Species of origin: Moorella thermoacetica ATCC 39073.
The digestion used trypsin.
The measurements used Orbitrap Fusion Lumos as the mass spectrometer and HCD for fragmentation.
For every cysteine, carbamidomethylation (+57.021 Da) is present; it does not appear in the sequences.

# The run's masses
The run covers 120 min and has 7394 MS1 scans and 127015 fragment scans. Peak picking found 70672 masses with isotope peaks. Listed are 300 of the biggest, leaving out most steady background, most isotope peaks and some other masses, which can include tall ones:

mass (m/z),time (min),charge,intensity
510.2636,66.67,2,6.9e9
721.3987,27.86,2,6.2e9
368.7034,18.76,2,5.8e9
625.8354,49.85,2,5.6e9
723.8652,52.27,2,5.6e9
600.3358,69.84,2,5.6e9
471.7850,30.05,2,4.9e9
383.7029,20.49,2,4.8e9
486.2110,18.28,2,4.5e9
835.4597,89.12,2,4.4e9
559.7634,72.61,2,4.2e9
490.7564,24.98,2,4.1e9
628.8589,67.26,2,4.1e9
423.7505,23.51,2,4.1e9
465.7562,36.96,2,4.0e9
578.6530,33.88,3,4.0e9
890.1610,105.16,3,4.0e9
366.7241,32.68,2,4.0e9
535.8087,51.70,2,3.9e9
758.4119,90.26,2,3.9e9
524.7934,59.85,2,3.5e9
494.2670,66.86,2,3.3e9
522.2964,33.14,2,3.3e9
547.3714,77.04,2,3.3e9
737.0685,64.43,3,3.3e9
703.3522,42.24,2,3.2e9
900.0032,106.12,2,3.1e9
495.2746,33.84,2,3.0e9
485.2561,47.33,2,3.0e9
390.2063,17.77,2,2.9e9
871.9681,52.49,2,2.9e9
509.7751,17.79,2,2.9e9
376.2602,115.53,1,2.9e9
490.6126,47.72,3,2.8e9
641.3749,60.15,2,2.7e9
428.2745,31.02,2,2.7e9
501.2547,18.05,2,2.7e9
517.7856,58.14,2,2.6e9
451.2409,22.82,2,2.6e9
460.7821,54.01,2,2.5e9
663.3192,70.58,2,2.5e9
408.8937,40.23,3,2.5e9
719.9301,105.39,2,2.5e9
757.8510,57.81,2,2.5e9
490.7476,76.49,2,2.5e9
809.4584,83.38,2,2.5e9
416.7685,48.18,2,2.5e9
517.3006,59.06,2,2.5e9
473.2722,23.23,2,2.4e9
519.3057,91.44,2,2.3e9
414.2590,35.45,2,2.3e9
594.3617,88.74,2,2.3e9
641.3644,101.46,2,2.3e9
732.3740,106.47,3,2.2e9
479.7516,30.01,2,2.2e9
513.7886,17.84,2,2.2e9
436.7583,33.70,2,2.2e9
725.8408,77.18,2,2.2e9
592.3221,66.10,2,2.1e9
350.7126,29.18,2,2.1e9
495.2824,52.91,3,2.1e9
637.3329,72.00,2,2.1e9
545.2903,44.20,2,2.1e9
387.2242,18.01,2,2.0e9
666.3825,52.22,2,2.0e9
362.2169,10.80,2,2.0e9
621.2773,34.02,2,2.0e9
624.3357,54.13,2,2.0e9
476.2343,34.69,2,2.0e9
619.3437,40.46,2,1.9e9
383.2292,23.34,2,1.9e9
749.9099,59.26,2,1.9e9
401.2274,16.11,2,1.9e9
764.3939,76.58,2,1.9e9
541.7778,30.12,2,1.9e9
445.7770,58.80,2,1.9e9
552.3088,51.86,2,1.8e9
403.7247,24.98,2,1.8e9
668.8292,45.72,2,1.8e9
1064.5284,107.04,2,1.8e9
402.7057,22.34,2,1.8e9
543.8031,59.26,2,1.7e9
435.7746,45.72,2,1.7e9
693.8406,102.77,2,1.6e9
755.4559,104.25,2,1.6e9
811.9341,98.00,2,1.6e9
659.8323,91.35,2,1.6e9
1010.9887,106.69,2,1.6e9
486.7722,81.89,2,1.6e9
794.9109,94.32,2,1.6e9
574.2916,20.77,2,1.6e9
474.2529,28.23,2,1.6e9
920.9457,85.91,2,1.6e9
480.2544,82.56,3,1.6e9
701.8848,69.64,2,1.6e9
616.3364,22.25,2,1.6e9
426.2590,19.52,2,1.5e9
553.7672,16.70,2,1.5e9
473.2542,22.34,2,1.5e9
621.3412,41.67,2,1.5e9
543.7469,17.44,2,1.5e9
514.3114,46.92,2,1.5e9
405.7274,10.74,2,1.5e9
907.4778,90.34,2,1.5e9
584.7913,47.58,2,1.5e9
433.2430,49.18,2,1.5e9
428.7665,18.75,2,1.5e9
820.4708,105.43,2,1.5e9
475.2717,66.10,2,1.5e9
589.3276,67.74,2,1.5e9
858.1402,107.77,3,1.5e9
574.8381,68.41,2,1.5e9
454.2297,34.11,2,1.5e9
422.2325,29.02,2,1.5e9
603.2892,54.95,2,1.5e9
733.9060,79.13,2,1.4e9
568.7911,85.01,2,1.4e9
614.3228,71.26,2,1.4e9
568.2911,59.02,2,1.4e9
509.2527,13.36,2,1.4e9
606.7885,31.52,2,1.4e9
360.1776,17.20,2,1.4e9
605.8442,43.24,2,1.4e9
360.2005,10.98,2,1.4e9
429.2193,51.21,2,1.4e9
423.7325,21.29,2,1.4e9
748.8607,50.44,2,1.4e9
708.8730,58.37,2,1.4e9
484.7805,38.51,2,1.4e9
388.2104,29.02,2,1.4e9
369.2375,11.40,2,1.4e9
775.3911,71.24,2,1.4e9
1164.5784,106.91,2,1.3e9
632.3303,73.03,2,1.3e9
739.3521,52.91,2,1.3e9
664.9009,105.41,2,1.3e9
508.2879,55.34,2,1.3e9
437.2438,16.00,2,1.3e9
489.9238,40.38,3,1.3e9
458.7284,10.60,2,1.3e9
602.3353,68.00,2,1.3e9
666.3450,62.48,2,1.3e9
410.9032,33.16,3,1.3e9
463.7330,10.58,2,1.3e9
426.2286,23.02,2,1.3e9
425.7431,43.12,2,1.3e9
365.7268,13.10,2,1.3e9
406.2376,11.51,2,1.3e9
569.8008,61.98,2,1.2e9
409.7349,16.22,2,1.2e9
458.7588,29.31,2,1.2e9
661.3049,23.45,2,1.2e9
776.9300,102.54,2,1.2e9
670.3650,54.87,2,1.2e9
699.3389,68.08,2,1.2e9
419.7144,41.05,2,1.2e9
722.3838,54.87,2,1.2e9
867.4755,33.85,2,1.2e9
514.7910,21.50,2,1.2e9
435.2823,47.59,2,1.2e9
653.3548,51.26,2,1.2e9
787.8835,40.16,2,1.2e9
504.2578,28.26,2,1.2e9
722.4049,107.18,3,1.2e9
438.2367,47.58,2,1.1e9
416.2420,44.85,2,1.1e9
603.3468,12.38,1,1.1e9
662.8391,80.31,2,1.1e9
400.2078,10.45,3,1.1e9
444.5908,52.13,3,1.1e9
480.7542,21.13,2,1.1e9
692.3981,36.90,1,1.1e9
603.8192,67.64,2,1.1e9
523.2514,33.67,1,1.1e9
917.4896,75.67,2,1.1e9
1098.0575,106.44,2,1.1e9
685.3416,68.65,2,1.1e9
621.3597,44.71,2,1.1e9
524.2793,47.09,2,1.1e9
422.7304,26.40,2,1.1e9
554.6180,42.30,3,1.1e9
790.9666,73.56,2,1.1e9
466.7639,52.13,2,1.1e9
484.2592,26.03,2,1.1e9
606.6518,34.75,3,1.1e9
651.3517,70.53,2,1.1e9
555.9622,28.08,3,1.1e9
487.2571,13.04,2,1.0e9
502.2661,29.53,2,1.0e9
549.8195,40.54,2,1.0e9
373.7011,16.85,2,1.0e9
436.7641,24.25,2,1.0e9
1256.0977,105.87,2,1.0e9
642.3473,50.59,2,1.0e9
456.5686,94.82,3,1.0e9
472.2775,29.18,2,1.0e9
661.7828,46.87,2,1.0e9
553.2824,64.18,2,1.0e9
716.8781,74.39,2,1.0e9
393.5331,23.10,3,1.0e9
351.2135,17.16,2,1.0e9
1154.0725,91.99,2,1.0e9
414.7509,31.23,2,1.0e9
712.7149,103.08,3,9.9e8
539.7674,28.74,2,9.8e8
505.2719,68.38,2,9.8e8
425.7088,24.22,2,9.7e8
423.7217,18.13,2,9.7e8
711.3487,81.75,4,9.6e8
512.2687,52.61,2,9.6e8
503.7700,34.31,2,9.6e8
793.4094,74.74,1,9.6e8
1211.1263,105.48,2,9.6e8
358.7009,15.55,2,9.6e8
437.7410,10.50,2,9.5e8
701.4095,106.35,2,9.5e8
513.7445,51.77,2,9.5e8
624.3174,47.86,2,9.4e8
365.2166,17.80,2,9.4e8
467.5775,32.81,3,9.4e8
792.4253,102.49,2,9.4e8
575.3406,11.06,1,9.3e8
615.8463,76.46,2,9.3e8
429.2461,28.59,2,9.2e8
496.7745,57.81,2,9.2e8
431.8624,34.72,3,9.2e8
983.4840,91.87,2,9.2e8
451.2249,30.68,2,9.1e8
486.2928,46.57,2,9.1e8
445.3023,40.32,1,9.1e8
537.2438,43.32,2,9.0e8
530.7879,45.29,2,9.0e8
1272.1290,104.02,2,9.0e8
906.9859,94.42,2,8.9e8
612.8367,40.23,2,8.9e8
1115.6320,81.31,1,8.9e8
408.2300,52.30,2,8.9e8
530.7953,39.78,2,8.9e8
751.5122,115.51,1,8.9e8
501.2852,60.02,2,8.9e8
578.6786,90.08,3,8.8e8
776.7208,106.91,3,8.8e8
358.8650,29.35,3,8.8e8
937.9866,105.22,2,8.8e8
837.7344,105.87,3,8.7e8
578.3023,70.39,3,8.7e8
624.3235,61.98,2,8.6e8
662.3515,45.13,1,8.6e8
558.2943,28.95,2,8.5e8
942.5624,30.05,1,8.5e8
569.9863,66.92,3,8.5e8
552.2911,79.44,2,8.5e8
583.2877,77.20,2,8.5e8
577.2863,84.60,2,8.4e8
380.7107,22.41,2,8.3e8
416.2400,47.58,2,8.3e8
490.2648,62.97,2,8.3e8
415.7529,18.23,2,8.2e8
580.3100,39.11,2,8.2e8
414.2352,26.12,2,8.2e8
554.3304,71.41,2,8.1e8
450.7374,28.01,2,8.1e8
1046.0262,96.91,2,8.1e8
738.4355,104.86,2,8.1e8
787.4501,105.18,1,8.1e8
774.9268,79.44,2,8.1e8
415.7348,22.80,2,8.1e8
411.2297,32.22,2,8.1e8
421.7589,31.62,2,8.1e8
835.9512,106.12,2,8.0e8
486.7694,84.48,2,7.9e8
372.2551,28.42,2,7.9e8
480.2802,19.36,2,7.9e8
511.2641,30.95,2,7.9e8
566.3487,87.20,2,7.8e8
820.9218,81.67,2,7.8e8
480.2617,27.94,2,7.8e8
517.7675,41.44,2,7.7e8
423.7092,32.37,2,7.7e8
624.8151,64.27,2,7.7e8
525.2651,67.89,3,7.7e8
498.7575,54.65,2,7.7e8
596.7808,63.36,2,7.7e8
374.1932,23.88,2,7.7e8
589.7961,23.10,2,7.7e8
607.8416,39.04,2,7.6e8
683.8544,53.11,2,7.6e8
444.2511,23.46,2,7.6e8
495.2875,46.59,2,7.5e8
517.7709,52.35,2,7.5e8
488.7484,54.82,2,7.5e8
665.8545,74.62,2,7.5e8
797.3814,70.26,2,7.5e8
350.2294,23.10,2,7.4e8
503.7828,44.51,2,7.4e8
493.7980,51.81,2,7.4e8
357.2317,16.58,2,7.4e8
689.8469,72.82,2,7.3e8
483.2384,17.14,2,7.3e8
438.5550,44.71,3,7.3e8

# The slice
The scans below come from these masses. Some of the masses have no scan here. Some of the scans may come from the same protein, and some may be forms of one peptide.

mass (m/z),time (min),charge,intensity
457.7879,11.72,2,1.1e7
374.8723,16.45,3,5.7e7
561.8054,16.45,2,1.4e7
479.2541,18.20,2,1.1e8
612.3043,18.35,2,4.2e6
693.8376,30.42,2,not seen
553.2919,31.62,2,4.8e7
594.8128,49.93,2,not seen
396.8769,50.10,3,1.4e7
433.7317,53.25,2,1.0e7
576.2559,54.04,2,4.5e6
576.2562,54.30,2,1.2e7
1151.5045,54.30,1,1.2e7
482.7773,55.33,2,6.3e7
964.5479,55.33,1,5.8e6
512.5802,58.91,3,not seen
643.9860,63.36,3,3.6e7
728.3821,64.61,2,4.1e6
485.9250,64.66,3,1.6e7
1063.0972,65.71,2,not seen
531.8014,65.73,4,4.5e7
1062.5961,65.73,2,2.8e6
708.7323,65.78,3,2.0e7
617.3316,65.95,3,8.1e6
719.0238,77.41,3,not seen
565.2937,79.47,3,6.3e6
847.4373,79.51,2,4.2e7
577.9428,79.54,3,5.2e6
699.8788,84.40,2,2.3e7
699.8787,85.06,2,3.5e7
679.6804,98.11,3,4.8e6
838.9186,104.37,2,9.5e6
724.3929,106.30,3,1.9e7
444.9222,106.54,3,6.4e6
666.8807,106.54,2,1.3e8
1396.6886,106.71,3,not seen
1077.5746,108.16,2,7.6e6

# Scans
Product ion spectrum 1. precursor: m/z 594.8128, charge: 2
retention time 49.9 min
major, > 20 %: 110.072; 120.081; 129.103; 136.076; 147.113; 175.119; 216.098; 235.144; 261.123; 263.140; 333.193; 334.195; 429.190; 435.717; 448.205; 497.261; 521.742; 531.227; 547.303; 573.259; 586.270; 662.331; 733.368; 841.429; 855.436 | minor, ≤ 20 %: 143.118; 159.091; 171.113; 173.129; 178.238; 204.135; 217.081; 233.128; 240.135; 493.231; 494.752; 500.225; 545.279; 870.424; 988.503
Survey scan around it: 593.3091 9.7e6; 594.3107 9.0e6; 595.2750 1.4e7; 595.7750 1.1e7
Candidate peptides: {"VTFNSHWLGK": "very strong, 99%"}
Protein: Tyrosine--tRNA ligase (tyrS, Q2RHS8)
Interpreted peaks: y(1) +K (147.113); y(2) +G (204.135); y(7) (841.429); y(8) +F (988.503); y(8)^2 (494.752); y(9)^2 +T (545.279); y(1)-18 (129.103); a(2) (173.129); immonium H (110.072); immonium F (120.081); immonium W (159.091)

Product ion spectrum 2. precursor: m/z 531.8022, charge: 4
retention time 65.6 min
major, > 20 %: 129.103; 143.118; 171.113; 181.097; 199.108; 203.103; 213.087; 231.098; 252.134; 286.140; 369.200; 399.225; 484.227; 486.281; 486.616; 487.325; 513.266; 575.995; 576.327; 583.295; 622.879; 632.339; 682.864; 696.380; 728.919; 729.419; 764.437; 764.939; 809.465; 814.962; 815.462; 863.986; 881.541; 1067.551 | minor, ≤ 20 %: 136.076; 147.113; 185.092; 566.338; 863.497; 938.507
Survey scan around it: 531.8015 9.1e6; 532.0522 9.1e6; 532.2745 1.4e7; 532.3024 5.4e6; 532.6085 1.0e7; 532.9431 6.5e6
Candidate peptides: {"LGLDPTAPDIHLGHTVVLQK": "strong, 90%"}
Protein: Tyrosine--tRNA ligase (tyrS, Q2RHS8)
Interpreted peaks: y(1) +K (147.113); y(4) +VLQ (487.325); y(10)^2 (566.338); y(11)^2 +I (622.879); y(13)^2 +PD (728.919); y(13)^3 (486.281); y(14)^2 +A (764.437); y(15)^2 +T (814.962); y(16)^3 +P (575.995); b(2) +LG (171.113); b(4) +LD (399.225); y(1)-18 (129.103); a(2) (143.118); internal GLD (286.140); y(13)^3 M+1 (486.616); y(16)^3 M+1 (576.327); y(13)^2 M+1 (729.419); y(14)^2 M+1 (764.939); y(15)^2 M+1 (815.462)
Looks chimeric with: TETPVEEILVDGHR (3+), giving b(2) (231.098); y(3) (369.200); y(4) (484.227); y(5) (583.295); y(6) (696.380); y(7) (809.465); y(8) (938.507); y(9) (1067.551)

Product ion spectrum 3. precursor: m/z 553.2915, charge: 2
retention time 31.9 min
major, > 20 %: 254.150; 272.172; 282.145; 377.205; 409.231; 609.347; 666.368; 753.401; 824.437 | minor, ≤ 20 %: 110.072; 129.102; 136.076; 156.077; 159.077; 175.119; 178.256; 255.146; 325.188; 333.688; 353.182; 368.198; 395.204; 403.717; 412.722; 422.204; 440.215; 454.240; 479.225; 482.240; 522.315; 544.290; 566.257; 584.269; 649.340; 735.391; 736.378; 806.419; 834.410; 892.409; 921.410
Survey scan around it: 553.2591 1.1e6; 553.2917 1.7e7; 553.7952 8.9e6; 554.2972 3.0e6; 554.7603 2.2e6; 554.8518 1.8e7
Candidate peptides: {"[-17.0265]-QGLASGSLHPR": "very strong, 99%"}
Protein: Tyrosine--tRNA ligase (tyrS, Q2RHS8)
Interpreted peaks: y(1) +R (175.119); y(2) +P (272.172); y(3) +H (409.231); y(4) +L (522.315); y(5) +S (609.347); y(6) +G (666.368); y(6)^2 (333.688); y(7) +S (753.401); y(7)^2 (377.205); y(8) +A (824.437); y(8)^2 (412.722); b(3) +[-17.0265]-QGL (282.145); b(4) +A (353.182); b(5) +S (440.215); b(7) +GS (584.269); b(9) +LH (834.410); y(2)-17 (255.146); y(6)-17 (649.340); y(7)-18 (735.391); y(7)-17 (736.378); y(7)-18^2 (368.198); y(8)-18 (806.419); y(8)-18^2 (403.717); b(5)-18 (422.204); b(6)-18 (479.225); b(7)-18 (566.257); a(3) (254.150); a(4) (325.188); p-18^2 (544.290); internal AS (159.077); internal GSLH (395.204); immonium H (110.072)

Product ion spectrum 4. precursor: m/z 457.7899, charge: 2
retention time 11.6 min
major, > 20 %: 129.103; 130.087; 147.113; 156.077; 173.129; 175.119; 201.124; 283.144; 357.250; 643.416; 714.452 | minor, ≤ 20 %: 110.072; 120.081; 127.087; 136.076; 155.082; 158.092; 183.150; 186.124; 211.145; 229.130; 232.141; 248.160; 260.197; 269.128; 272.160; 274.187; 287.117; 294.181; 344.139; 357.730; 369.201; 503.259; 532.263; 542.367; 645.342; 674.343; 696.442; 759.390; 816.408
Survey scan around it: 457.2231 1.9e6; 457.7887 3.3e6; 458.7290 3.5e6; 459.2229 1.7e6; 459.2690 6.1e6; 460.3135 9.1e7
Candidate peptides: {"SLATGKPLK": "very strong, 99%"}
Protein: Tyrosine--tRNA ligase (tyrS, Q2RHS8)
Interpreted peaks: y(1) +K (147.113); y(2) +L (260.197); y(3) +P (357.250); y(5) +GK (542.367); y(6) +T (643.416); y(7) +A (714.452); y(7)^2 (357.730); b(2) +SL (201.124); b(3) +A (272.160); y(1)-18 (129.103); y(1)-17 (130.087); y(7)-18 (696.442); a(2) (173.129); internal PL-28 (183.150); internal GK (186.124); internal PL (211.145)

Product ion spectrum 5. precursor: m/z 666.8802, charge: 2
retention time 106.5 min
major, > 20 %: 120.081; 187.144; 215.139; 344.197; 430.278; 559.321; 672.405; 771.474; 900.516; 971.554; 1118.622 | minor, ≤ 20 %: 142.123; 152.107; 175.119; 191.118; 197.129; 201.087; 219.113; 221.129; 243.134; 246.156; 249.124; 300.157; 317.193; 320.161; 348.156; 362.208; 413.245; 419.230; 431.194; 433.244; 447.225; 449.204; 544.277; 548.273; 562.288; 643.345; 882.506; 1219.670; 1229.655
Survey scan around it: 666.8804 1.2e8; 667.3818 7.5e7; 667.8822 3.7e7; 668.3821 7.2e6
Candidate peptides: {"LTFAEVIELAAR": "very strong, 99%"}
Protein: Tyrosine--tRNA ligase (tyrS, Q2RHS8)
Interpreted peaks: y(1) +R (175.119); y(2) +A (246.156); y(3) +A (317.193); y(4) +L (430.278); y(5) +E (559.321); y(6) +I (672.405); y(7) +V (771.474); y(8) +E (900.516); y(9) +A (971.554); y(10) +F (1118.622); y(11) +T (1219.670); b(2) +LT (215.139); b(3) +F (362.208); b(4) +A (433.244); b(5) +E (562.288); y(8)-18 (882.506); b(2)-18 (197.129); b(3)-18 (344.197); b(5)-18 (544.277); b(6)-18 (643.345); a(2) (187.144); internal FA-28 (191.118); internal AE (201.087); internal FA (219.113); internal TF-28 (221.129); internal IE (243.134); internal TF (249.124); internal AEV (300.157); internal TFA (320.161); internal FAE (348.156); internal FAEV (447.225); internal TFAE (449.204); immonium F (120.081)

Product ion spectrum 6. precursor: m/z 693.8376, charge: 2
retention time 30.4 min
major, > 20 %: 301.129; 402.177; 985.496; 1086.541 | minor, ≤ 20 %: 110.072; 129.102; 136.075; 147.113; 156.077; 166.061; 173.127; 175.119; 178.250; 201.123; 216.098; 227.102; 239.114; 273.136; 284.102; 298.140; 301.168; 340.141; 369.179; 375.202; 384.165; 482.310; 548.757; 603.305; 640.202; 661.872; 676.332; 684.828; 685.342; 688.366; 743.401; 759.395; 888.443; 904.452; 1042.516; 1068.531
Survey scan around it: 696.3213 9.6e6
Candidate peptides: {"YHTPEAALEAER": "very strong, 99%"}
Protein: Tyrosine--tRNA ligase (tyrS, Q2RHS8)
Interpreted peaks: y(1) +R (175.119); y(3) +AE (375.202); y(6) +ALE (688.366); y(7) +A (759.395); y(8) +E (888.443); y(9) +P (985.496); y(10) +T (1086.541); b(2) +YH (301.129); b(3) +T (402.177); y(10)-18 (1068.531); y(11)-18^2 (603.305); b(3)-18 (384.165); a(2) (273.136); p-18^2 (684.828); internal PE (227.102); internal HT (239.114); internal PEA (298.140); internal PEAA (369.179); immonium H (110.072); immonium Y (136.075)

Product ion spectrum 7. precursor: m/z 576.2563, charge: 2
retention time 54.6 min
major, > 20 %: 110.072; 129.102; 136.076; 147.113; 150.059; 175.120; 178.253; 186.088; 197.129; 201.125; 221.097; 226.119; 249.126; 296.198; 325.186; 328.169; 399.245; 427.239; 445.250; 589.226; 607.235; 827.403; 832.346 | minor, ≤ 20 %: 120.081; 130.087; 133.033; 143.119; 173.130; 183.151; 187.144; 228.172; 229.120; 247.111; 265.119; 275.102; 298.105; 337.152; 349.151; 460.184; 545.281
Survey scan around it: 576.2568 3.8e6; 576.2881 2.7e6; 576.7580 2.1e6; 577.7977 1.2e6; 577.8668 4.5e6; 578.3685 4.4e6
Candidate peptides: {"EYGQEPQVAM": "strong, 85%"}
Protein: Tyrosine--tRNA ligase (tyrS, Q2RHS8)
Interpreted peaks: y(1) +M (150.059); y(2) +A (221.097); y(5) +PQV (545.281); b(5) (607.235); b(7) +PQ (832.346); b(2)-18 (275.102); b(4)-18 (460.184); b(5)-18 (589.226); a(2) (265.119); internal PQV (325.186); internal YGQ (349.151); immonium Y (136.076)

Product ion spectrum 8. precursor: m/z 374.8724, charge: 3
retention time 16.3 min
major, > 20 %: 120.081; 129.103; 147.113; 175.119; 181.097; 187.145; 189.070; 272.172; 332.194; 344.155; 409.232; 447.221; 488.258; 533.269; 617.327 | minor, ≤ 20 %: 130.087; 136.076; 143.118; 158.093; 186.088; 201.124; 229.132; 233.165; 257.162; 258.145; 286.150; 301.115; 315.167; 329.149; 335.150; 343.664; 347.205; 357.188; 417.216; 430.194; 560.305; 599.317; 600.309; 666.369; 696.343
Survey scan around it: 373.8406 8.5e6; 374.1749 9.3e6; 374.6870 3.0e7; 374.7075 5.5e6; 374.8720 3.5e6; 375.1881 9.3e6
Against scan 3, this peptide measures about 17.03 Da heavier. Shared peaks include scan 3's y(1), y(2), y(3) and y(6).
Candidate peptides: {"QGLASGSLHPR": "very strong, 99%"}
Protein: Tyrosine--tRNA ligase (tyrS, Q2RHS8)
Interpreted peaks: y(1) +R (175.119); y(2) +P (272.172); y(3) +H (409.232); y(6) +GSL (666.369); b(2) +QG (186.088); b(9)-18^2 (417.216); a(2) (158.093)
Looks chimeric with: MGLDGQK (2+), giving y(1) (147.113); b(2) (189.070); y(3) (332.194); y(4) (447.221); y(5) (560.305); y(6) (617.327)

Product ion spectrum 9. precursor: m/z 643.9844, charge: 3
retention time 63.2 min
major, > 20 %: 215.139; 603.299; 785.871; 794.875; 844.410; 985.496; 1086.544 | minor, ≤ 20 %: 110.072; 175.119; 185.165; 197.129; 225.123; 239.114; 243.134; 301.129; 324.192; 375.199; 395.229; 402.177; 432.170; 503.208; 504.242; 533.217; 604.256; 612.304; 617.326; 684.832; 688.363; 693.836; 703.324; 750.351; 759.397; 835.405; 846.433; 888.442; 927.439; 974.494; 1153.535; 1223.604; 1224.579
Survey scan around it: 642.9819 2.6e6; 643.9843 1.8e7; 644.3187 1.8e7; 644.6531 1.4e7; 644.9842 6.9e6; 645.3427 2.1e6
Against scan 6, the neutral mass is about 543.27 Da heavier. Recurring here: that scan's y(1), y(3), y(6), y(7), y(8), y(9) and y(10). Moved by the same mass: scan 6's b(2) to 844.410 (b(7) here).
Candidate peptides: {"EIVAMYHTPEAALEAER": "very strong, 99%"}
Protein: Tyrosine--tRNA ligase (tyrS, Q2RHS8)
Interpreted peaks: y(1) +R (175.119); y(3) +AE (375.199); y(4) +E (504.242); y(5) +L (617.326); y(6) +A (688.363); y(7) +A (759.397); y(8) +E (888.442); y(9) +P (985.496); y(10) +T (1086.544); y(11) +H (1223.604); y(11)^2 (612.304); y(12)^2 +Y (693.836); y(14)^2 +AM (794.875); b(2) +EI (243.134); b(7) (844.410); y(11)-18^2 (603.299); y(12)-18^2 (684.832); y(13)-18^2 (750.351); y(14)-18^2 (785.871); y(15)-18^2 (835.405); b(2)-18 (225.123); b(3)-18 (324.192); b(4)-18 (395.229); b(8)-18 (927.439); b(10)-18 (1153.535); b(11)-18 (1224.579); a(2) (215.139); internal HT (239.114); internal YH (301.129); internal YHT (402.177); internal MYH (432.170); internal AMYH (503.208); internal MYHT (533.217); immonium H (110.072)

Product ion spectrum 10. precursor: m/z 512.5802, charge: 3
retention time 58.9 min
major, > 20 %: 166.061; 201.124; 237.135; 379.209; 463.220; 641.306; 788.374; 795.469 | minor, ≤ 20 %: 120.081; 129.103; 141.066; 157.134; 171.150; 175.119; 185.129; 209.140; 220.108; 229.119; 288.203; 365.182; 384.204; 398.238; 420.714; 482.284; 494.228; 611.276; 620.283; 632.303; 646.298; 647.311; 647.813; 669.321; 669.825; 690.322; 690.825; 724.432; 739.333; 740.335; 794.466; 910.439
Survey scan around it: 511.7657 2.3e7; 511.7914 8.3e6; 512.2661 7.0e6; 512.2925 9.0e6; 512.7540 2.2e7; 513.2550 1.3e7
Candidate peptides: {"GVAEIVPEEDLQAK, carrying a calcium ion in place of two protons (+37.947 Da) at an undetermined site": "weak, 40%"}
Protein: Tyrosine--tRNA ligase (tyrS, Q2RHS8), if the peptide is right
Interpreted peaks: y(12)^2 (690.322); y(2)-17 (201.124); y(11)-17^2 (646.298); a(2) (129.103); y(12)^2 M+1 (690.825)

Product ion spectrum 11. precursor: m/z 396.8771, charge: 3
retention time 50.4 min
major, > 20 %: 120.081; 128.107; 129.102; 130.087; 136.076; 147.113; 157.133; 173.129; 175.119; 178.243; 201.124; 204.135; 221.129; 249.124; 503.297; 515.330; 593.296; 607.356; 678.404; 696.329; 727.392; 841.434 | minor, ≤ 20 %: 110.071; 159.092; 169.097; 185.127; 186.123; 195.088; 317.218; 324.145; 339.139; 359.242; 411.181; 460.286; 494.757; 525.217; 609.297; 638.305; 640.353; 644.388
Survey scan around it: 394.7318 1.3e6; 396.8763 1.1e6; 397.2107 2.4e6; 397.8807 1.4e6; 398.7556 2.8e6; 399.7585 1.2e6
Same neutral mass as scan 1, at another charge and at about the same time. The peaks in common include scan 1's y(1), y(2), y(7) and y(8)^2.
Candidate peptides: {"VTFNSHWLGK": "very strong, 99%"}
Protein: Tyrosine--tRNA ligase (tyrS, Q2RHS8)
Interpreted peaks: y(1) +K (147.113); y(2) +G (204.135); y(3) +L (317.218); y(4) +W (503.297); y(5) +H (640.353); y(6) +S (727.392); y(7) +N (841.434); y(8)^2 +F (494.757); b(2) +VT (201.124); y(1)-18 (129.102); y(1)-17 (130.087); y(2)-18 (186.123); a(2) (173.129); internal TF-28 (221.129); internal TF (249.124); internal HW (324.145); internal NSH (339.139); internal SHW (411.181); internal NSHW (525.217); immonium H (110.071); immonium F (120.081); immonium W (159.092)

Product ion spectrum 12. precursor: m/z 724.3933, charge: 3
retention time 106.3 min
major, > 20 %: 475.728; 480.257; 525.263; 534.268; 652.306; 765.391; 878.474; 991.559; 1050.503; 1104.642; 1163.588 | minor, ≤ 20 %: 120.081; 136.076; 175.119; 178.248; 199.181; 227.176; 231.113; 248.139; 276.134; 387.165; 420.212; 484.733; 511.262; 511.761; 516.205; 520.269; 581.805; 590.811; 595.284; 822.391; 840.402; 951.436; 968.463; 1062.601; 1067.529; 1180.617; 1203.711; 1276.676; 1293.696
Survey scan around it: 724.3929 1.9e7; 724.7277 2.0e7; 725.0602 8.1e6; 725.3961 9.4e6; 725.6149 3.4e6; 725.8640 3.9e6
Candidate peptides: {"QFQELGHQVIIIIGDFTGR": "very strong, 99%"}
Protein: Tyrosine--tRNA ligase (tyrS, Q2RHS8)
Interpreted peaks: y(1) +R (175.119); y(4) +FTG (480.257); y(5) +D (595.284); y(6) +G (652.306); y(7) +I (765.391); y(8) +I (878.474); y(9) +I (991.559); y(10) +I (1104.642); y(11) +V (1203.711); b(2) +QF (276.134); b(7) (840.402); b(8) +Q (968.463); b(8)^2 (484.733); b(9) +V (1067.529); b(9)^2 (534.268); b(10) +I (1180.617); b(10)^2 (590.811); b(11) +I (1293.696); b(3)-17 (387.165); b(4)-17 (516.205); b(7)-18 (822.391); b(8)-17 (951.436); b(8)-18^2 (475.728); b(9)-17 (1050.503); b(9)-18^2 (525.263); b(10)-17 (1163.588); b(10)-18^2 (581.805); b(11)-17 (1276.676); a(2) (248.139); internal II-28 (199.181); internal II (227.176); immonium F (120.081)

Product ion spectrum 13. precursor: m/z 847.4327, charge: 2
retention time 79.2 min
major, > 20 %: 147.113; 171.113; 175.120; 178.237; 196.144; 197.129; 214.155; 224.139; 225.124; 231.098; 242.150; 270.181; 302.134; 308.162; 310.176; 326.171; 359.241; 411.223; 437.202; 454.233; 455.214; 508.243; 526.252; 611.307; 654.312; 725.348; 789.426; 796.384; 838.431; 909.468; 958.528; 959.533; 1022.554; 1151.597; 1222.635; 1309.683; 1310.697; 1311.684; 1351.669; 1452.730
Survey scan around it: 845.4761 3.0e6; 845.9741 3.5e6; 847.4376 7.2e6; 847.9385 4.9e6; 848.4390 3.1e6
Candidate peptides: {"QLTEAEILANAETYK": "very strong, 99%"}
Protein: Tyrosine--tRNA ligase (tyrS, Q2RHS8)
Interpreted peaks: y(1) +K (147.113); y(2) +Y (310.176); y(3) +T (411.223); y(5) +AE (611.307); y(6) +N (725.348); y(7) +A (796.384); y(8) +L (909.468); y(9) +I (1022.554); y(10) +E (1151.597); y(11) +A (1222.635); y(12) +E (1351.669); y(13) +T (1452.730); b(2) +QL (242.150); b(2)-18 (224.139); b(2)-17 (225.124); b(3)-17 (326.171); b(4)-18 (454.233); b(4)-17 (455.214); b(5)-17 (526.252); b(6)-18 (654.312); a(2) (214.155); p-18^2 (838.431); internal TE (231.098); internal TEA (302.134)

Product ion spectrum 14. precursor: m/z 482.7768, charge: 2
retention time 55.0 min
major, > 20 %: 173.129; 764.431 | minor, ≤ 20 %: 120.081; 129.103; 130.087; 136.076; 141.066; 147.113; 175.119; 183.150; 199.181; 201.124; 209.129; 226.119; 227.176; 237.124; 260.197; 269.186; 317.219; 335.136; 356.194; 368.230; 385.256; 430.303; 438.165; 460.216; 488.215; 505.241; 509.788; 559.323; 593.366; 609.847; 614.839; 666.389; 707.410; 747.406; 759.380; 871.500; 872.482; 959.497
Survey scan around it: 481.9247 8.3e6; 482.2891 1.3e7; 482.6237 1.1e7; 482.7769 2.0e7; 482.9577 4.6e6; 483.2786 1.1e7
Candidate peptides: {"SLGNYIGIK": "very strong, 99%"}
Protein: Tyrosine--tRNA ligase (tyrS, Q2RHS8)
Interpreted peaks: y(1) +K (147.113); y(2) +I (260.197); y(3) +G (317.219); y(4) +I (430.303); y(5) +Y (593.366); y(6) +N (707.410); y(7) +G (764.431); b(2) +SL (201.124); y(1)-18 (129.103); y(1)-17 (130.087); y(7)-17 (747.406); a(2) (173.129); internal GNY (335.136); immonium Y (136.076)

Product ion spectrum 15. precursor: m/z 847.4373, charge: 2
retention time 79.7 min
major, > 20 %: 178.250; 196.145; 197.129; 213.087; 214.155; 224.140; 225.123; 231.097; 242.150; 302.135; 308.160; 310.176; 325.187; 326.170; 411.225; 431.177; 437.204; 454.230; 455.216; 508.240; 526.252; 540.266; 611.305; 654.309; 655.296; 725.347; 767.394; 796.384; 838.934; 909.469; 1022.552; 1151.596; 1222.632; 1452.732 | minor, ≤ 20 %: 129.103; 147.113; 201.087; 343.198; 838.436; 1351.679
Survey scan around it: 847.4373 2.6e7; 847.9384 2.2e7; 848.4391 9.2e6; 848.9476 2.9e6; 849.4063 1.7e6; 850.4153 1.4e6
Same precursor as scan 13. Shared peaks include that scan's y(6), y(7), y(8), y(9), y(10), y(11), y(12) and y(13).
Candidate peptides: {"QLTEAEILANAETYK": "very strong, 99%"}
Protein: Tyrosine--tRNA ligase (tyrS, Q2RHS8)
Interpreted peaks: y(1) +K (147.113); y(2) +Y (310.176); y(3) +T (411.225); y(4) +E (540.266); y(5) +A (611.305); y(6) +N (725.347); y(7) +A (796.384); y(8) +L (909.469); y(9) +I (1022.552); y(10) +E (1151.596); y(11) +A (1222.632); y(12) +E (1351.679); y(13) +T (1452.732); b(2) +QL (242.150); b(3) +T (343.198); y(1)-18 (129.103); b(2)-18 (224.140); b(2)-17 (225.123); b(3)-18 (325.187); b(3)-17 (326.170); b(4)-18 (454.230); b(4)-17 (455.216); b(5)-17 (526.252); b(6)-18 (654.309); b(6)-17 (655.296); b(7)-18 (767.394); a(2) (214.155); p-18^2 (838.436); internal EA (201.087); internal TE-18 (213.087); internal TE (231.097); internal TEA (302.135); internal TEAE (431.177); p-18^2 M+1 (838.934)

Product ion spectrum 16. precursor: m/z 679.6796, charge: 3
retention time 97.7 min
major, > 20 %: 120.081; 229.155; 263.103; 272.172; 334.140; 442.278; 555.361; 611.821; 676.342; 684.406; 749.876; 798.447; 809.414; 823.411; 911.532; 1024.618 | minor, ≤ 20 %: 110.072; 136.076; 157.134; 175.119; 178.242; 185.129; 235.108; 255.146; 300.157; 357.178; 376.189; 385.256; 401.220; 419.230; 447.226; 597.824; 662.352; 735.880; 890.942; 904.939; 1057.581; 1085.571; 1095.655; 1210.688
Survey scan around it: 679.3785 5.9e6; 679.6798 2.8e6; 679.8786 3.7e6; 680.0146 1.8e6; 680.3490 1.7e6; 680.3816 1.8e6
Candidate peptides: {"FQENRPISIHEFFYPL": "strong, 90%"}
Protein: Tyrosine--tRNA ligase (tyrS, Q2RHS8)
Interpreted peaks: y(2) +PL (229.155); b(9) (1085.571); b(10)^2 +H (611.821); b(11)^2 +E (676.342); b(12)^2 +F (749.876); b(13)^2 +F (823.411); b(14)^2 +Y (904.939); a(9) (1057.581); immonium H (110.072); immonium F (120.081); immonium Y (136.076)

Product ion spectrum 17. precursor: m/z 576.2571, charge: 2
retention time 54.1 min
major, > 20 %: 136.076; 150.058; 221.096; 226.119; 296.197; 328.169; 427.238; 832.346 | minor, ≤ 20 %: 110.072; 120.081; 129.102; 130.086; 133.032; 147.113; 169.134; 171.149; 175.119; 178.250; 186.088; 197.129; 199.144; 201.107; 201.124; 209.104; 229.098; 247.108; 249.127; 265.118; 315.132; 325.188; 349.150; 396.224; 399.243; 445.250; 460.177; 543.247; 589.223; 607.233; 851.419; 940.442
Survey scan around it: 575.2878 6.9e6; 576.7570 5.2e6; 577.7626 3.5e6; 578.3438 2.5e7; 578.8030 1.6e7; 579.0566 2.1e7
Same precursor as scan 7. Recurring here: scan 7's b(5), b(7), y(1) and y(2).
Candidate peptides: {"EYGQEPQVAM": "strong, 85%"}
Protein: Tyrosine--tRNA ligase (tyrS, Q2RHS8)
Interpreted peaks: y(1) +M (150.058); y(2) +A (221.096); b(5) (607.233); b(7) +PQ (832.346); b(4)-18 (460.177); b(5)-18 (589.223); a(2) (265.118); internal GQE (315.132); internal PQV (325.188); internal YGQ (349.150); internal PQVA (396.224); immonium Y (136.076)

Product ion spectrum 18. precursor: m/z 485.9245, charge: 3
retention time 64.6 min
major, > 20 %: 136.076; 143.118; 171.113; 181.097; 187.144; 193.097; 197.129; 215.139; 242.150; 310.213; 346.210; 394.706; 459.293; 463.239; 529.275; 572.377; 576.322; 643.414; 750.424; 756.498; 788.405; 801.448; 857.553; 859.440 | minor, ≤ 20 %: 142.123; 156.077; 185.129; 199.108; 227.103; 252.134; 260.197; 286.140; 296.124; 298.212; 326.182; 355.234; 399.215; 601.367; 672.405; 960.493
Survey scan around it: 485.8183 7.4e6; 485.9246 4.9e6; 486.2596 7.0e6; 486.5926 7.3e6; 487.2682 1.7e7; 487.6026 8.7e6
Candidate peptides: {"LGLDPTAPDIHLGH": "very strong, 99%"}
Protein: Tyrosine--tRNA ligase (tyrS, Q2RHS8)
Interpreted peaks: y(1) +H (156.077); y(3) +LG (326.182); y(4) +H (463.239); y(5) +I (576.322); y(7) +PD (788.405); y(7)^2 (394.706); y(8) +A (859.440); y(9) +T (960.493); y(10)^2 +P (529.275); b(2) +LG (171.113); a(2) (143.118); internal GLD (286.140)

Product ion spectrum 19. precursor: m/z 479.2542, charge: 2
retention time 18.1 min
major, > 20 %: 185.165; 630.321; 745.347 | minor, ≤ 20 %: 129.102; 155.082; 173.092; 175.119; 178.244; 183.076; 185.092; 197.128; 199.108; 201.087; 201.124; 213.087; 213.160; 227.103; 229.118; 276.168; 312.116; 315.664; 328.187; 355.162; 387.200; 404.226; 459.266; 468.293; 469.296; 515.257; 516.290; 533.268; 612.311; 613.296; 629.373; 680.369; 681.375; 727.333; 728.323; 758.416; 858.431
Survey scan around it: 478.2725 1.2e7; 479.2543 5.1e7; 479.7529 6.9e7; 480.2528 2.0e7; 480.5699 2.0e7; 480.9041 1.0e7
Candidate peptides: {"VLDPEQTR": "very strong, 99%"}
Protein: Tyrosine--tRNA ligase (tyrS, Q2RHS8)
Interpreted peaks: y(1) +R (175.119); y(2) +T (276.168); y(3) +Q (404.226); y(4) +E (533.268); y(5) +P (630.321); y(5)^2 (315.664); y(6) +D (745.347); y(7) +L (858.431); b(2) +VL (213.160); b(3) +D (328.187); y(3)-17 (387.200); y(4)-18 (515.257); y(5)-18 (612.311); y(5)-17 (613.296); y(6)-18 (727.333); y(6)-17 (728.323); a(2) (185.165); internal DP-28 (185.092); internal PE-28 (199.108); internal LD-28 (201.124); internal DP (213.087); internal PE (227.103); internal LD (229.118); internal PEQ (355.162)
Looks chimeric with: EAELGGQVR (2+), giving b(2) (201.087); y(4) (459.266); y(5) (516.290); y(6) (629.373); y(7) (758.416)

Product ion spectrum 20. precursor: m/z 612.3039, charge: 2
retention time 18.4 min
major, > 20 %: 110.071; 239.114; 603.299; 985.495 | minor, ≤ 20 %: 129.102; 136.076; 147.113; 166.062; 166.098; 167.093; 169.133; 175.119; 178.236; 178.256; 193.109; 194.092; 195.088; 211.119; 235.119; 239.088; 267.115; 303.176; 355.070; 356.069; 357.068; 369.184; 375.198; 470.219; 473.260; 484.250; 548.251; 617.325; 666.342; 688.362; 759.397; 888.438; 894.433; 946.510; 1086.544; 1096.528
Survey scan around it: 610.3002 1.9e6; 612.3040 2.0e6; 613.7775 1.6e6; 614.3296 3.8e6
Compared with scan 6, this peptide measures about 163.07 Da lighter. Recurring here: that scan's y(1), y(3), y(6), y(7), y(8), y(9) and y(10). Moved by the same mass: that scan's b(3) to 239.114 (b(2) here).
Candidate peptides: {"HTPEAALEAER": "very strong, 99%"}
Protein: Tyrosine--tRNA ligase (tyrS, Q2RHS8)
Interpreted peaks: y(1) +R (175.119); y(3) +AE (375.198); y(5) +LE (617.325); y(6) +A (688.362); y(7) +A (759.397); y(8) +E (888.438); y(9) +P (985.495); y(10) +T (1086.544); b(2) +HT (239.114); y(9)-18^2 (484.250); a(2) (211.119); p-18^2 (603.299); immonium H (110.071)

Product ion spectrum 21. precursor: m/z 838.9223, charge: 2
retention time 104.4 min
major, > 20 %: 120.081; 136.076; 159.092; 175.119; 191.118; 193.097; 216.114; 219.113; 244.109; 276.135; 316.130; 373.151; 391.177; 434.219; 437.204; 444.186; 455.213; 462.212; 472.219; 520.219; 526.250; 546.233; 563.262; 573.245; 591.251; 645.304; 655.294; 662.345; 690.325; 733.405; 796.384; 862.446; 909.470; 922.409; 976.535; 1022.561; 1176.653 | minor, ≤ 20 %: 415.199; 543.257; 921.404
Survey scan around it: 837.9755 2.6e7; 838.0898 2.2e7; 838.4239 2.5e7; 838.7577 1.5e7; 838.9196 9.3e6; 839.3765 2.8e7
Compared with scan 13, this peptide measures about 17.02 Da lighter. Recurring here: scan 13's y(7), y(8) and y(9).
Candidate peptides: {"[-17.0265]-QLTEAEILANAETYK": "strong, 90%"}
Protein: Tyrosine--tRNA ligase (tyrS, Q2RHS8)
Interpreted peaks: y(7) (796.384); y(8) +L (909.470); y(9) +I (1022.561); b(4) (455.213); b(5) +A (526.250); b(6) +E (655.294); b(4)-18 (437.204); immonium Y (136.076)

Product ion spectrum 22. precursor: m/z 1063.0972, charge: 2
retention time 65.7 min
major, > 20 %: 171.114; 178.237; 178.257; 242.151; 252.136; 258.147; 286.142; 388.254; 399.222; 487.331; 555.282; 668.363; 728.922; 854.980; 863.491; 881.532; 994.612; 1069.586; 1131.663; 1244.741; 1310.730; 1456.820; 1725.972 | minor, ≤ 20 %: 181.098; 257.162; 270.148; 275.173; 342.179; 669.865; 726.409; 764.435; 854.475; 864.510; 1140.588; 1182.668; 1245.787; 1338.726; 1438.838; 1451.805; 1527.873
Candidate peptides: {"LGLDPTAPDIHLGHTVVLQK picked at isotope +1": "very strong, 99%"}
Protein: Tyrosine--tRNA ligase (tyrS, Q2RHS8)
Interpreted peaks: y(2) +QK (275.173); y(3) +L (388.254); y(4) +V (487.331); y(8) (881.532); y(9) +L (994.612); y(10) +H (1131.663); y(11) +I (1244.741); y(13) +PD (1456.820); y(13)^2 (728.922); y(14) +A (1527.873); y(14)^2 (764.435); y(16) +PT (1725.972); y(16)^2 (863.491); b(2) +LG (171.114); b(4) +LD (399.222); b(7) +PTA (668.363); y(2)-18 (257.162); y(2)-17 (258.147); y(8)-17 (864.510); y(13)-18 (1438.838); y(16)-18^2 (854.475); y(16)-17^2 (854.980); internal LQ (242.151); internal PTA-18 (252.136); internal PTA (270.148); internal GLD (286.142)

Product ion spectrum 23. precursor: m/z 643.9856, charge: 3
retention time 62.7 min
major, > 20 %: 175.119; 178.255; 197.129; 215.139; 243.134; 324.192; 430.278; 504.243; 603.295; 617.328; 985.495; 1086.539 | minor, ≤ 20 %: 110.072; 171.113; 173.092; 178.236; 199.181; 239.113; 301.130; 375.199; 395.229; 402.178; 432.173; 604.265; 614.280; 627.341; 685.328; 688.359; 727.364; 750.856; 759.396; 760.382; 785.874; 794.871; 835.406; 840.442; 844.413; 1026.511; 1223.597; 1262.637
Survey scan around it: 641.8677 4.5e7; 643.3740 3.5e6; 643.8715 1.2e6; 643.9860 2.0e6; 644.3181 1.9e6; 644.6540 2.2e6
The same precursor as scan 9. Recurring here: that scan's y(4), y(5), y(6), y(7), y(9), y(10), y(11) and y(14)^2.
Candidate peptides: {"EIVAMYHTPEAALEAER": "very strong, 99%"}
Protein: Tyrosine--tRNA ligase (tyrS, Q2RHS8)
Interpreted peaks: y(1) +R (175.119); y(3) +AE (375.199); y(4) +E (504.243); y(5) +L (617.328); y(6) +A (688.359); y(7) +A (759.396); y(9) +PE (985.495); y(10) +T (1086.539); y(11) +H (1223.597); y(14)^2 +AMY (794.871); b(2) +EI (243.134); b(7) (844.413); y(11)-18^2 (603.295); y(12)-17^2 (685.328); y(13)-17^2 (750.856); y(14)-18^2 (785.874); y(15)-18^2 (835.406); b(3)-18 (324.192); b(4)-18 (395.229); a(2) (215.139); internal VA (171.113); internal HT (239.113); internal YH (301.130); internal YHT (402.178); internal MYH (432.173); immonium H (110.072)

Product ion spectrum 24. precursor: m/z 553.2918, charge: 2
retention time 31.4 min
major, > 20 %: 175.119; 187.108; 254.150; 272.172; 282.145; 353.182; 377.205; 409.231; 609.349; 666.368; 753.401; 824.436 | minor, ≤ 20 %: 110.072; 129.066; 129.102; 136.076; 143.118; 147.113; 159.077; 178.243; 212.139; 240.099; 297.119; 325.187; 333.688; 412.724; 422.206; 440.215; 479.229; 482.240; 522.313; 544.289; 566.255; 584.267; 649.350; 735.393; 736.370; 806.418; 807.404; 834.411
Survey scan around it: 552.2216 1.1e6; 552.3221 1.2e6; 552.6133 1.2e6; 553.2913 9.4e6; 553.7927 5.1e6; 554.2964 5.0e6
Same precursor as scan 3 and at about the same time. Shared peaks include scan 3's y(4), y(5), y(6), y(6)^2, y(7), y(7)^2, y(8) and y(8)^2.
Candidate peptides: {"[-17.0265]-QGLASGSLHPR": "very strong, 99%"}
Protein: Tyrosine--tRNA ligase (tyrS, Q2RHS8)
Interpreted peaks: y(1) +R (175.119); y(2) +P (272.172); y(3) +H (409.231); y(4) +L (522.313); y(5) +S (609.349); y(6) +G (666.368); y(6)^2 (333.688); y(7) +S (753.401); y(7)^2 (377.205); y(8) +A (824.436); y(8)^2 (412.724); b(3) +[-17.0265]-QGL (282.145); b(4) +A (353.182); b(5) +S (440.215); b(7) +GS (584.267); b(9) +LH (834.411); y(7)-18 (735.393); y(7)-17 (736.370); y(8)-17 (807.404); b(5)-18 (422.206); b(6)-18 (479.229); b(7)-18 (566.255); a(3) (254.150); a(4) (325.187); a(9) (806.418); p-18^2 (544.289); internal AS (159.077); immonium H (110.072)

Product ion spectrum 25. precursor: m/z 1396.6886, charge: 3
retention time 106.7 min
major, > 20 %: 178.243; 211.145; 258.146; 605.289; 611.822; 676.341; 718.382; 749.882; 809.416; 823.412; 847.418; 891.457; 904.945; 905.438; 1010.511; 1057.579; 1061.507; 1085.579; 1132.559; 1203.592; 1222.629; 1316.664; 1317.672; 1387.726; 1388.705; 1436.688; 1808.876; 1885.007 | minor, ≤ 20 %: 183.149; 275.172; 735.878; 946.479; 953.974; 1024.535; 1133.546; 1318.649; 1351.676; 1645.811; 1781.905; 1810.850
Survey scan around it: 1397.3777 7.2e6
Candidate peptides: {"FQENRPISIHEFFYPLMQGYDSVALAADVELGGTDQK picked at isotope +2": "strong, 90%"}
Protein: Tyrosine--tRNA ligase (tyrS, Q2RHS8)
Interpreted peaks: y(2) +QK (275.172); y(6) (605.289); y(7) +L (718.382); y(8) +E (847.418); y(9) +V (946.479); y(10) +D (1061.507); y(11) +A (1132.559); y(12) +A (1203.592); y(13) +L (1316.664); y(14) +A (1387.726); b(9) (1085.579); b(10) +H (1222.629); b(10)^2 (611.822); b(11) +E (1351.676); b(11)^2 (676.341); b(12)^2 +F (749.882); b(13) +F (1645.811); b(13)^2 (823.412); b(14) +Y (1808.876); b(14)^2 (904.945); y(2)-17 (258.146); a(9) (1057.579); internal PI-28 (183.149); internal PI (211.145); y(13) M+1 (1317.672)

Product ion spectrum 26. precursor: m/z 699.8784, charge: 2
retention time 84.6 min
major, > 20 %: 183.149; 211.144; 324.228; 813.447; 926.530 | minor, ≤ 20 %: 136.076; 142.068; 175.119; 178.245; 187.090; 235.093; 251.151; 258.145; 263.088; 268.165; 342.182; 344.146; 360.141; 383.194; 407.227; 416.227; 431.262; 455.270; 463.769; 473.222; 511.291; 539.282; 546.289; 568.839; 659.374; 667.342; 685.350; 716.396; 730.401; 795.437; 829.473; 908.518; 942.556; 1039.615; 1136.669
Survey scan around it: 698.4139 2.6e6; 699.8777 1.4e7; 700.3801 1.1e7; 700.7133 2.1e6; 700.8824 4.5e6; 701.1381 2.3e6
Candidate peptides: {"MMPILPGLDGVQK": "very strong, 99%"}
Protein: Tyrosine--tRNA ligase (tyrS, Q2RHS8)
Interpreted peaks: y(4) (431.262); y(5) +D (546.289); y(6) +L (659.374); y(7) +G (716.396); y(8) +P (813.447); y(8)^2 (407.227); y(9) +L (926.530); y(9)^2 (463.769); y(10) +I (1039.615); y(11) +P (1136.669); y(11)^2 (568.839); b(2) +MM (263.088); b(3) +P (360.141); b(4) +I (473.222); y(2)-17 (258.145); y(8)-18 (795.437); y(9)-18 (908.518); a(2) (235.093); internal PI-28 (183.149); internal PI (211.144); internal LPG (268.165); internal PIL (324.228); internal MPI (342.182); internal PGLD (383.194); internal MPIL (455.270); internal PGLDGV (539.282)

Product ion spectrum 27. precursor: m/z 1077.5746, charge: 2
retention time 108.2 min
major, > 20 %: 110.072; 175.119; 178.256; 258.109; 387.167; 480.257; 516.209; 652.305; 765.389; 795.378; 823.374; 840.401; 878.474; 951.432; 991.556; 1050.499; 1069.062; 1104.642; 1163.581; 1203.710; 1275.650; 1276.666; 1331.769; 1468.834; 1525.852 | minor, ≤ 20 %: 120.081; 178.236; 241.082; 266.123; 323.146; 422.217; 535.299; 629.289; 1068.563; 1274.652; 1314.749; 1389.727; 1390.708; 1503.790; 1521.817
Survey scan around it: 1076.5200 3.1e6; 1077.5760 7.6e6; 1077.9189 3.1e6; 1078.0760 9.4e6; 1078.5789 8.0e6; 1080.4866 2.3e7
Against scan 12, the neutral mass is about 17.02 Da lighter. Recurring here: that scan's y(1), y(4), y(6), y(7), y(8), y(9), y(10) and y(11). Shifted by that mass: scan 12's b(7) to 823.374, b(8) to 951.432, b(9) to 1050.499, b(10) to 1163.581, b(11) to 1276.666.
Candidate peptides: {"[-17.0265]-QFQELGHQVIIIIGDFTGR": "very strong, 99%"}
Protein: Tyrosine--tRNA ligase (tyrS, Q2RHS8)
Interpreted peaks: y(1) +R (175.119); y(4) +FTG (480.257); y(6) +GD (652.305); y(7) +I (765.389); y(8) +I (878.474); y(9) +I (991.556); y(10) +I (1104.642); y(11) +V (1203.710); y(12) +Q (1331.769); y(13) +H (1468.834); y(14) +G (1525.852); b(3) +[-17.0265]-QFQ (387.167); b(4) +E (516.209); b(5) +L (629.289); b(7) +GH (823.374); b(8) +Q (951.432); b(9) +V (1050.499); b(10) +I (1163.581); b(11) +I (1276.666); y(12)-17 (1314.749); a(7) (795.378); p-18^2 (1068.563); p-17^2 (1069.062); internal QE (258.109); internal HQ (266.123); internal GHQ (323.146); internal GHQV (422.217); immonium H (110.072); immonium F (120.081)

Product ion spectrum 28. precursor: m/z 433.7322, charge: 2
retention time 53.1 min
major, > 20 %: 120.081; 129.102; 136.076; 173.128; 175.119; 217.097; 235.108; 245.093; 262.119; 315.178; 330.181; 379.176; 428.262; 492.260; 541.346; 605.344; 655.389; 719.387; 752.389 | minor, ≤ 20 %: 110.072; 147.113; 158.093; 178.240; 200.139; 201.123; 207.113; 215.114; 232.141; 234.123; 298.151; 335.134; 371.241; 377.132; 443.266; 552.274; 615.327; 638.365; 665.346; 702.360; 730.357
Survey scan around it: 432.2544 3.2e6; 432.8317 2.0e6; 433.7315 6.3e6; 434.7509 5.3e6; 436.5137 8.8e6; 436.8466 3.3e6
Candidate peptides: {"FNLLM[+15.9949]GR": "very strong, 99%"}
Protein: Tyrosine--tRNA ligase (tyrS, Q2RHS8)
Interpreted peaks: y(1) +R (175.119); y(2) +G (232.141); y(3) +M[+15.9949] (379.176); y(4) +L (492.260); y(5) +L (605.344); y(6) +N (719.387); b(2) +FN (262.119); y(1)-17 (158.093); y(2)-17 (215.114); y(3)-64 (315.178); y(4)-64 (428.262); y(5)-64 (541.346); y(6)-64 (655.389); y(6)-17 (702.360); b(2)-17 (245.093); a(2) (234.123); immonium F (120.081)

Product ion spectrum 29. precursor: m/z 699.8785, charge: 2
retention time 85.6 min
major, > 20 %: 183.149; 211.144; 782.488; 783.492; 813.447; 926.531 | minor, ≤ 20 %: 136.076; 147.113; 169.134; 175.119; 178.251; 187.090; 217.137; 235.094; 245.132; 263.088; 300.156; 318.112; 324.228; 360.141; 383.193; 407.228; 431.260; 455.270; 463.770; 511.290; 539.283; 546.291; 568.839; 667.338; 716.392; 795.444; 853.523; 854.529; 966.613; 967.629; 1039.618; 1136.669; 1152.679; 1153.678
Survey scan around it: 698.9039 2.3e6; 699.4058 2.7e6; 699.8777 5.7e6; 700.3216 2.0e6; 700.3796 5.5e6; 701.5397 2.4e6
The same precursor as scan 26. The peaks in common include that scan's y(7), y(8), y(8)^2, y(9), y(9)^2, y(10), y(11) and y(11)^2.
Candidate peptides: {"MMPILPGLDGVQK": "very strong, 99%"}
Protein: Tyrosine--tRNA ligase (tyrS, Q2RHS8)
Interpreted peaks: y(1) +K (147.113); y(4) +GVQ (431.260); y(5) +D (546.291); y(7) +GL (716.392); y(8) +P (813.447); y(8)^2 (407.228); y(9) +L (926.531); y(9)^2 (463.770); y(10) +I (1039.618); y(11) +P (1136.669); y(11)^2 (568.839); b(2) +MM (263.088); b(3) +P (360.141); y(8)-18 (795.444); a(2) (235.094); internal PI-28 (183.149); internal PI (211.144); internal PIL (324.228); internal PGLD (383.193); internal MPIL (455.270); internal PGLDGV (539.283)

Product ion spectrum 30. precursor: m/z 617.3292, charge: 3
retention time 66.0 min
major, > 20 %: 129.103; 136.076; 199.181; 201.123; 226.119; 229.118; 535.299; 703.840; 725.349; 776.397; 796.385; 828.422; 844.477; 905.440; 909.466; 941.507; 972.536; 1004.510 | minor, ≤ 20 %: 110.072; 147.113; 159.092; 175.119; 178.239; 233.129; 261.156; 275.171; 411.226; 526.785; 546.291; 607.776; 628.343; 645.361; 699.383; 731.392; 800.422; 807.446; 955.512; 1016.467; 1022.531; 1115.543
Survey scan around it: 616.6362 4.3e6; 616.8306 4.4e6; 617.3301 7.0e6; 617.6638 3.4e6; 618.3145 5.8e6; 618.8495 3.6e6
Compared with scan 15, this peptide measures about 156.11 Da heavier. The peaks in common include scan 15's y(1), y(3), y(6), y(7) and y(8).
Candidate peptides: {"RQLTEAEILANAETYK": "very strong, 99%"}
Protein: Tyrosine--tRNA ligase (tyrS, Q2RHS8)
Interpreted peaks: y(1) +K (147.113); y(3) +TY (411.226); y(6) +NAE (725.349); y(7) +A (796.385); y(8) +L (909.466); b(5) (628.343); b(6) +A (699.383); b(7) +E (828.422); b(8) +I (941.507); y(1)-18 (129.103); immonium Y (136.076)

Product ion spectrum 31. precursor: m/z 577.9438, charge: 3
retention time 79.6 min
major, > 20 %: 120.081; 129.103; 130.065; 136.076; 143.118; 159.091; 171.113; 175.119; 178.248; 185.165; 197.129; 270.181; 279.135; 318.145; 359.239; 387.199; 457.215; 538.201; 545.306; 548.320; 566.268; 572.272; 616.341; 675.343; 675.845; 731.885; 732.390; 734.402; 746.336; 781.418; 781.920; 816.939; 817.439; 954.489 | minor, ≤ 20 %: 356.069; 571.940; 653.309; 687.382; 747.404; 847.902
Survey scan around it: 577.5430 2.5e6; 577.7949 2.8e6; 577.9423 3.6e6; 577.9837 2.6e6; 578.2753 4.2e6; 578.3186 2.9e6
Candidate peptides: {"QLTEAEILANAETYK and a calcium ion in place of two protons (+37.947 Da), position not fixed by the fragments": "weak, 40%"}
Protein: Tyrosine--tRNA ligase (tyrS, Q2RHS8), if the peptide is right
Interpreted peaks: y(1)-18 (129.103); p-18^3 (571.940); p-17^3 (572.272); immonium Y (136.076)

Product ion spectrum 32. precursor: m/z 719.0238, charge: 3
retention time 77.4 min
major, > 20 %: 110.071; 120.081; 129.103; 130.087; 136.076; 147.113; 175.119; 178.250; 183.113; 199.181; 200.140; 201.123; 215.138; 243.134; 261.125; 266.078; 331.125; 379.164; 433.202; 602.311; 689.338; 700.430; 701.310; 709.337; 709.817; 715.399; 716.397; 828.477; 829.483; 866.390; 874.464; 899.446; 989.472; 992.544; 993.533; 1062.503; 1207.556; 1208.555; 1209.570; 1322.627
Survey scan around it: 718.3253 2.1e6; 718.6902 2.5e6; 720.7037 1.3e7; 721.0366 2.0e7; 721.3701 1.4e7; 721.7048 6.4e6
Candidate peptides: {"QVFQQHDLPDDMPELTIK picked at isotope +1": "weak, 60%"}
Protein: Tyrosine--tRNA ligase (tyrS, Q2RHS8), if the peptide is right
Interpreted peaks: y(1) +K (147.113); y(6) (700.430); b(10) (1208.555); y(1)-18 (129.103); y(1)-17 (130.087); b(7)-17 (866.390); b(7)-18^2 (433.202); a(2) (200.140); immonium H (110.071); immonium F (120.081)

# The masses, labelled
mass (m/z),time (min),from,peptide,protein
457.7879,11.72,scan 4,SLATGKPLK,tyrS
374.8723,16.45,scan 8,QGLASGSLHPR,tyrS
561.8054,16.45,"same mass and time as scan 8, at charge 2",QGLASGSLHPR,tyrS
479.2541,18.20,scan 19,VLDPEQTR,tyrS
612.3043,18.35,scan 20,HTPEAALEAER,tyrS
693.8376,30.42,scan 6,YHTPEAALEAER,tyrS
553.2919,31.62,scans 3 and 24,[-17.0265]-QGLASGSLHPR,tyrS
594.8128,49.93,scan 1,VTFNSHWLGK,tyrS
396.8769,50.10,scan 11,VTFNSHWLGK,tyrS
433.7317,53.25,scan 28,FNLLM[+15.9949]GR,tyrS
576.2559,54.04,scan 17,EYGQEPQVAM,tyrS
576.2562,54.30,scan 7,EYGQEPQVAM,tyrS
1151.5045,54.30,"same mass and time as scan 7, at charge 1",EYGQEPQVAM,tyrS
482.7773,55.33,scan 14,SLGNYIGIK,tyrS
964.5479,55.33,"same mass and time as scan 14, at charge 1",SLGNYIGIK,tyrS
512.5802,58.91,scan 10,"GVAEIVPEEDLQAK, carrying a calcium ion in place of two protons (+37.947 Da) at an undetermined site (only a guess)","tyrS, if the peptide is right"
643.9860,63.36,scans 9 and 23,EIVAMYHTPEAALEAER,tyrS
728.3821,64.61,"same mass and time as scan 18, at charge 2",LGLDPTAPDIHLGH,tyrS
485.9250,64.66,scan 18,LGLDPTAPDIHLGH,tyrS
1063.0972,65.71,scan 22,LGLDPTAPDIHLGHTVVLQK picked at isotope +1,tyrS
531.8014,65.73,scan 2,LGLDPTAPDIHLGHTVVLQK,tyrS
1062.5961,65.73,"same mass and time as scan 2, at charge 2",LGLDPTAPDIHLGHTVVLQK,tyrS
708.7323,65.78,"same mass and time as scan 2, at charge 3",LGLDPTAPDIHLGHTVVLQK,tyrS
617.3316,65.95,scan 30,RQLTEAEILANAETYK,tyrS
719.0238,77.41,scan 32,QVFQQHDLPDDMPELTIK picked at isotope +1 (uncertain),"tyrS, if the peptide is right"
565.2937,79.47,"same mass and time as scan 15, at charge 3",QLTEAEILANAETYK,tyrS
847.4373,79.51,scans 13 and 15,QLTEAEILANAETYK,tyrS
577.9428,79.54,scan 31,QLTEAEILANAETYK + a calcium ion in place of two protons (+37.947 Da) (site open) (only a guess),"tyrS, if the peptide is right"
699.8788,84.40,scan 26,MMPILPGLDGVQK,tyrS
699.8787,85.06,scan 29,MMPILPGLDGVQK,tyrS
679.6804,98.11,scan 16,FQENRPISIHEFFYPL,tyrS
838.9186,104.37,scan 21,[-17.0265]-QLTEAEILANAETYK,tyrS
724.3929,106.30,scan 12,QFQELGHQVIIIIGDFTGR,tyrS
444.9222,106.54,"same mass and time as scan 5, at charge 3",LTFAEVIELAAR,tyrS
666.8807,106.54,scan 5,LTFAEVIELAAR,tyrS
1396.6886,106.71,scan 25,FQENRPISIHEFFYPLMQGYDSVALAADVELGGTDQK picked at isotope +2,tyrS
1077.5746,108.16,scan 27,[-17.0265]-QFQELGHQVIIIIGDFTGR,tyrS

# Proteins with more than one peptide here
- Scans 1, 2, 3, 4, 5, 6, 7, 8, 9, 11, 12, 13, 14, 15, 16, 17, 18, 19, 20, 21, 22, 23, 24, 25, 26, 27, 28, 29 and 30: 19 peptides of Tyrosine--tRNA ligase (tyrS, Q2RHS8). These scans cover residues 42-50, 53-72, 75-93, 105-120, 126-155, 171-214, 219-241, 245-253, 291-301 and 310-326 of its 413 residues. Scans 10, 31 and 32 may belong here too.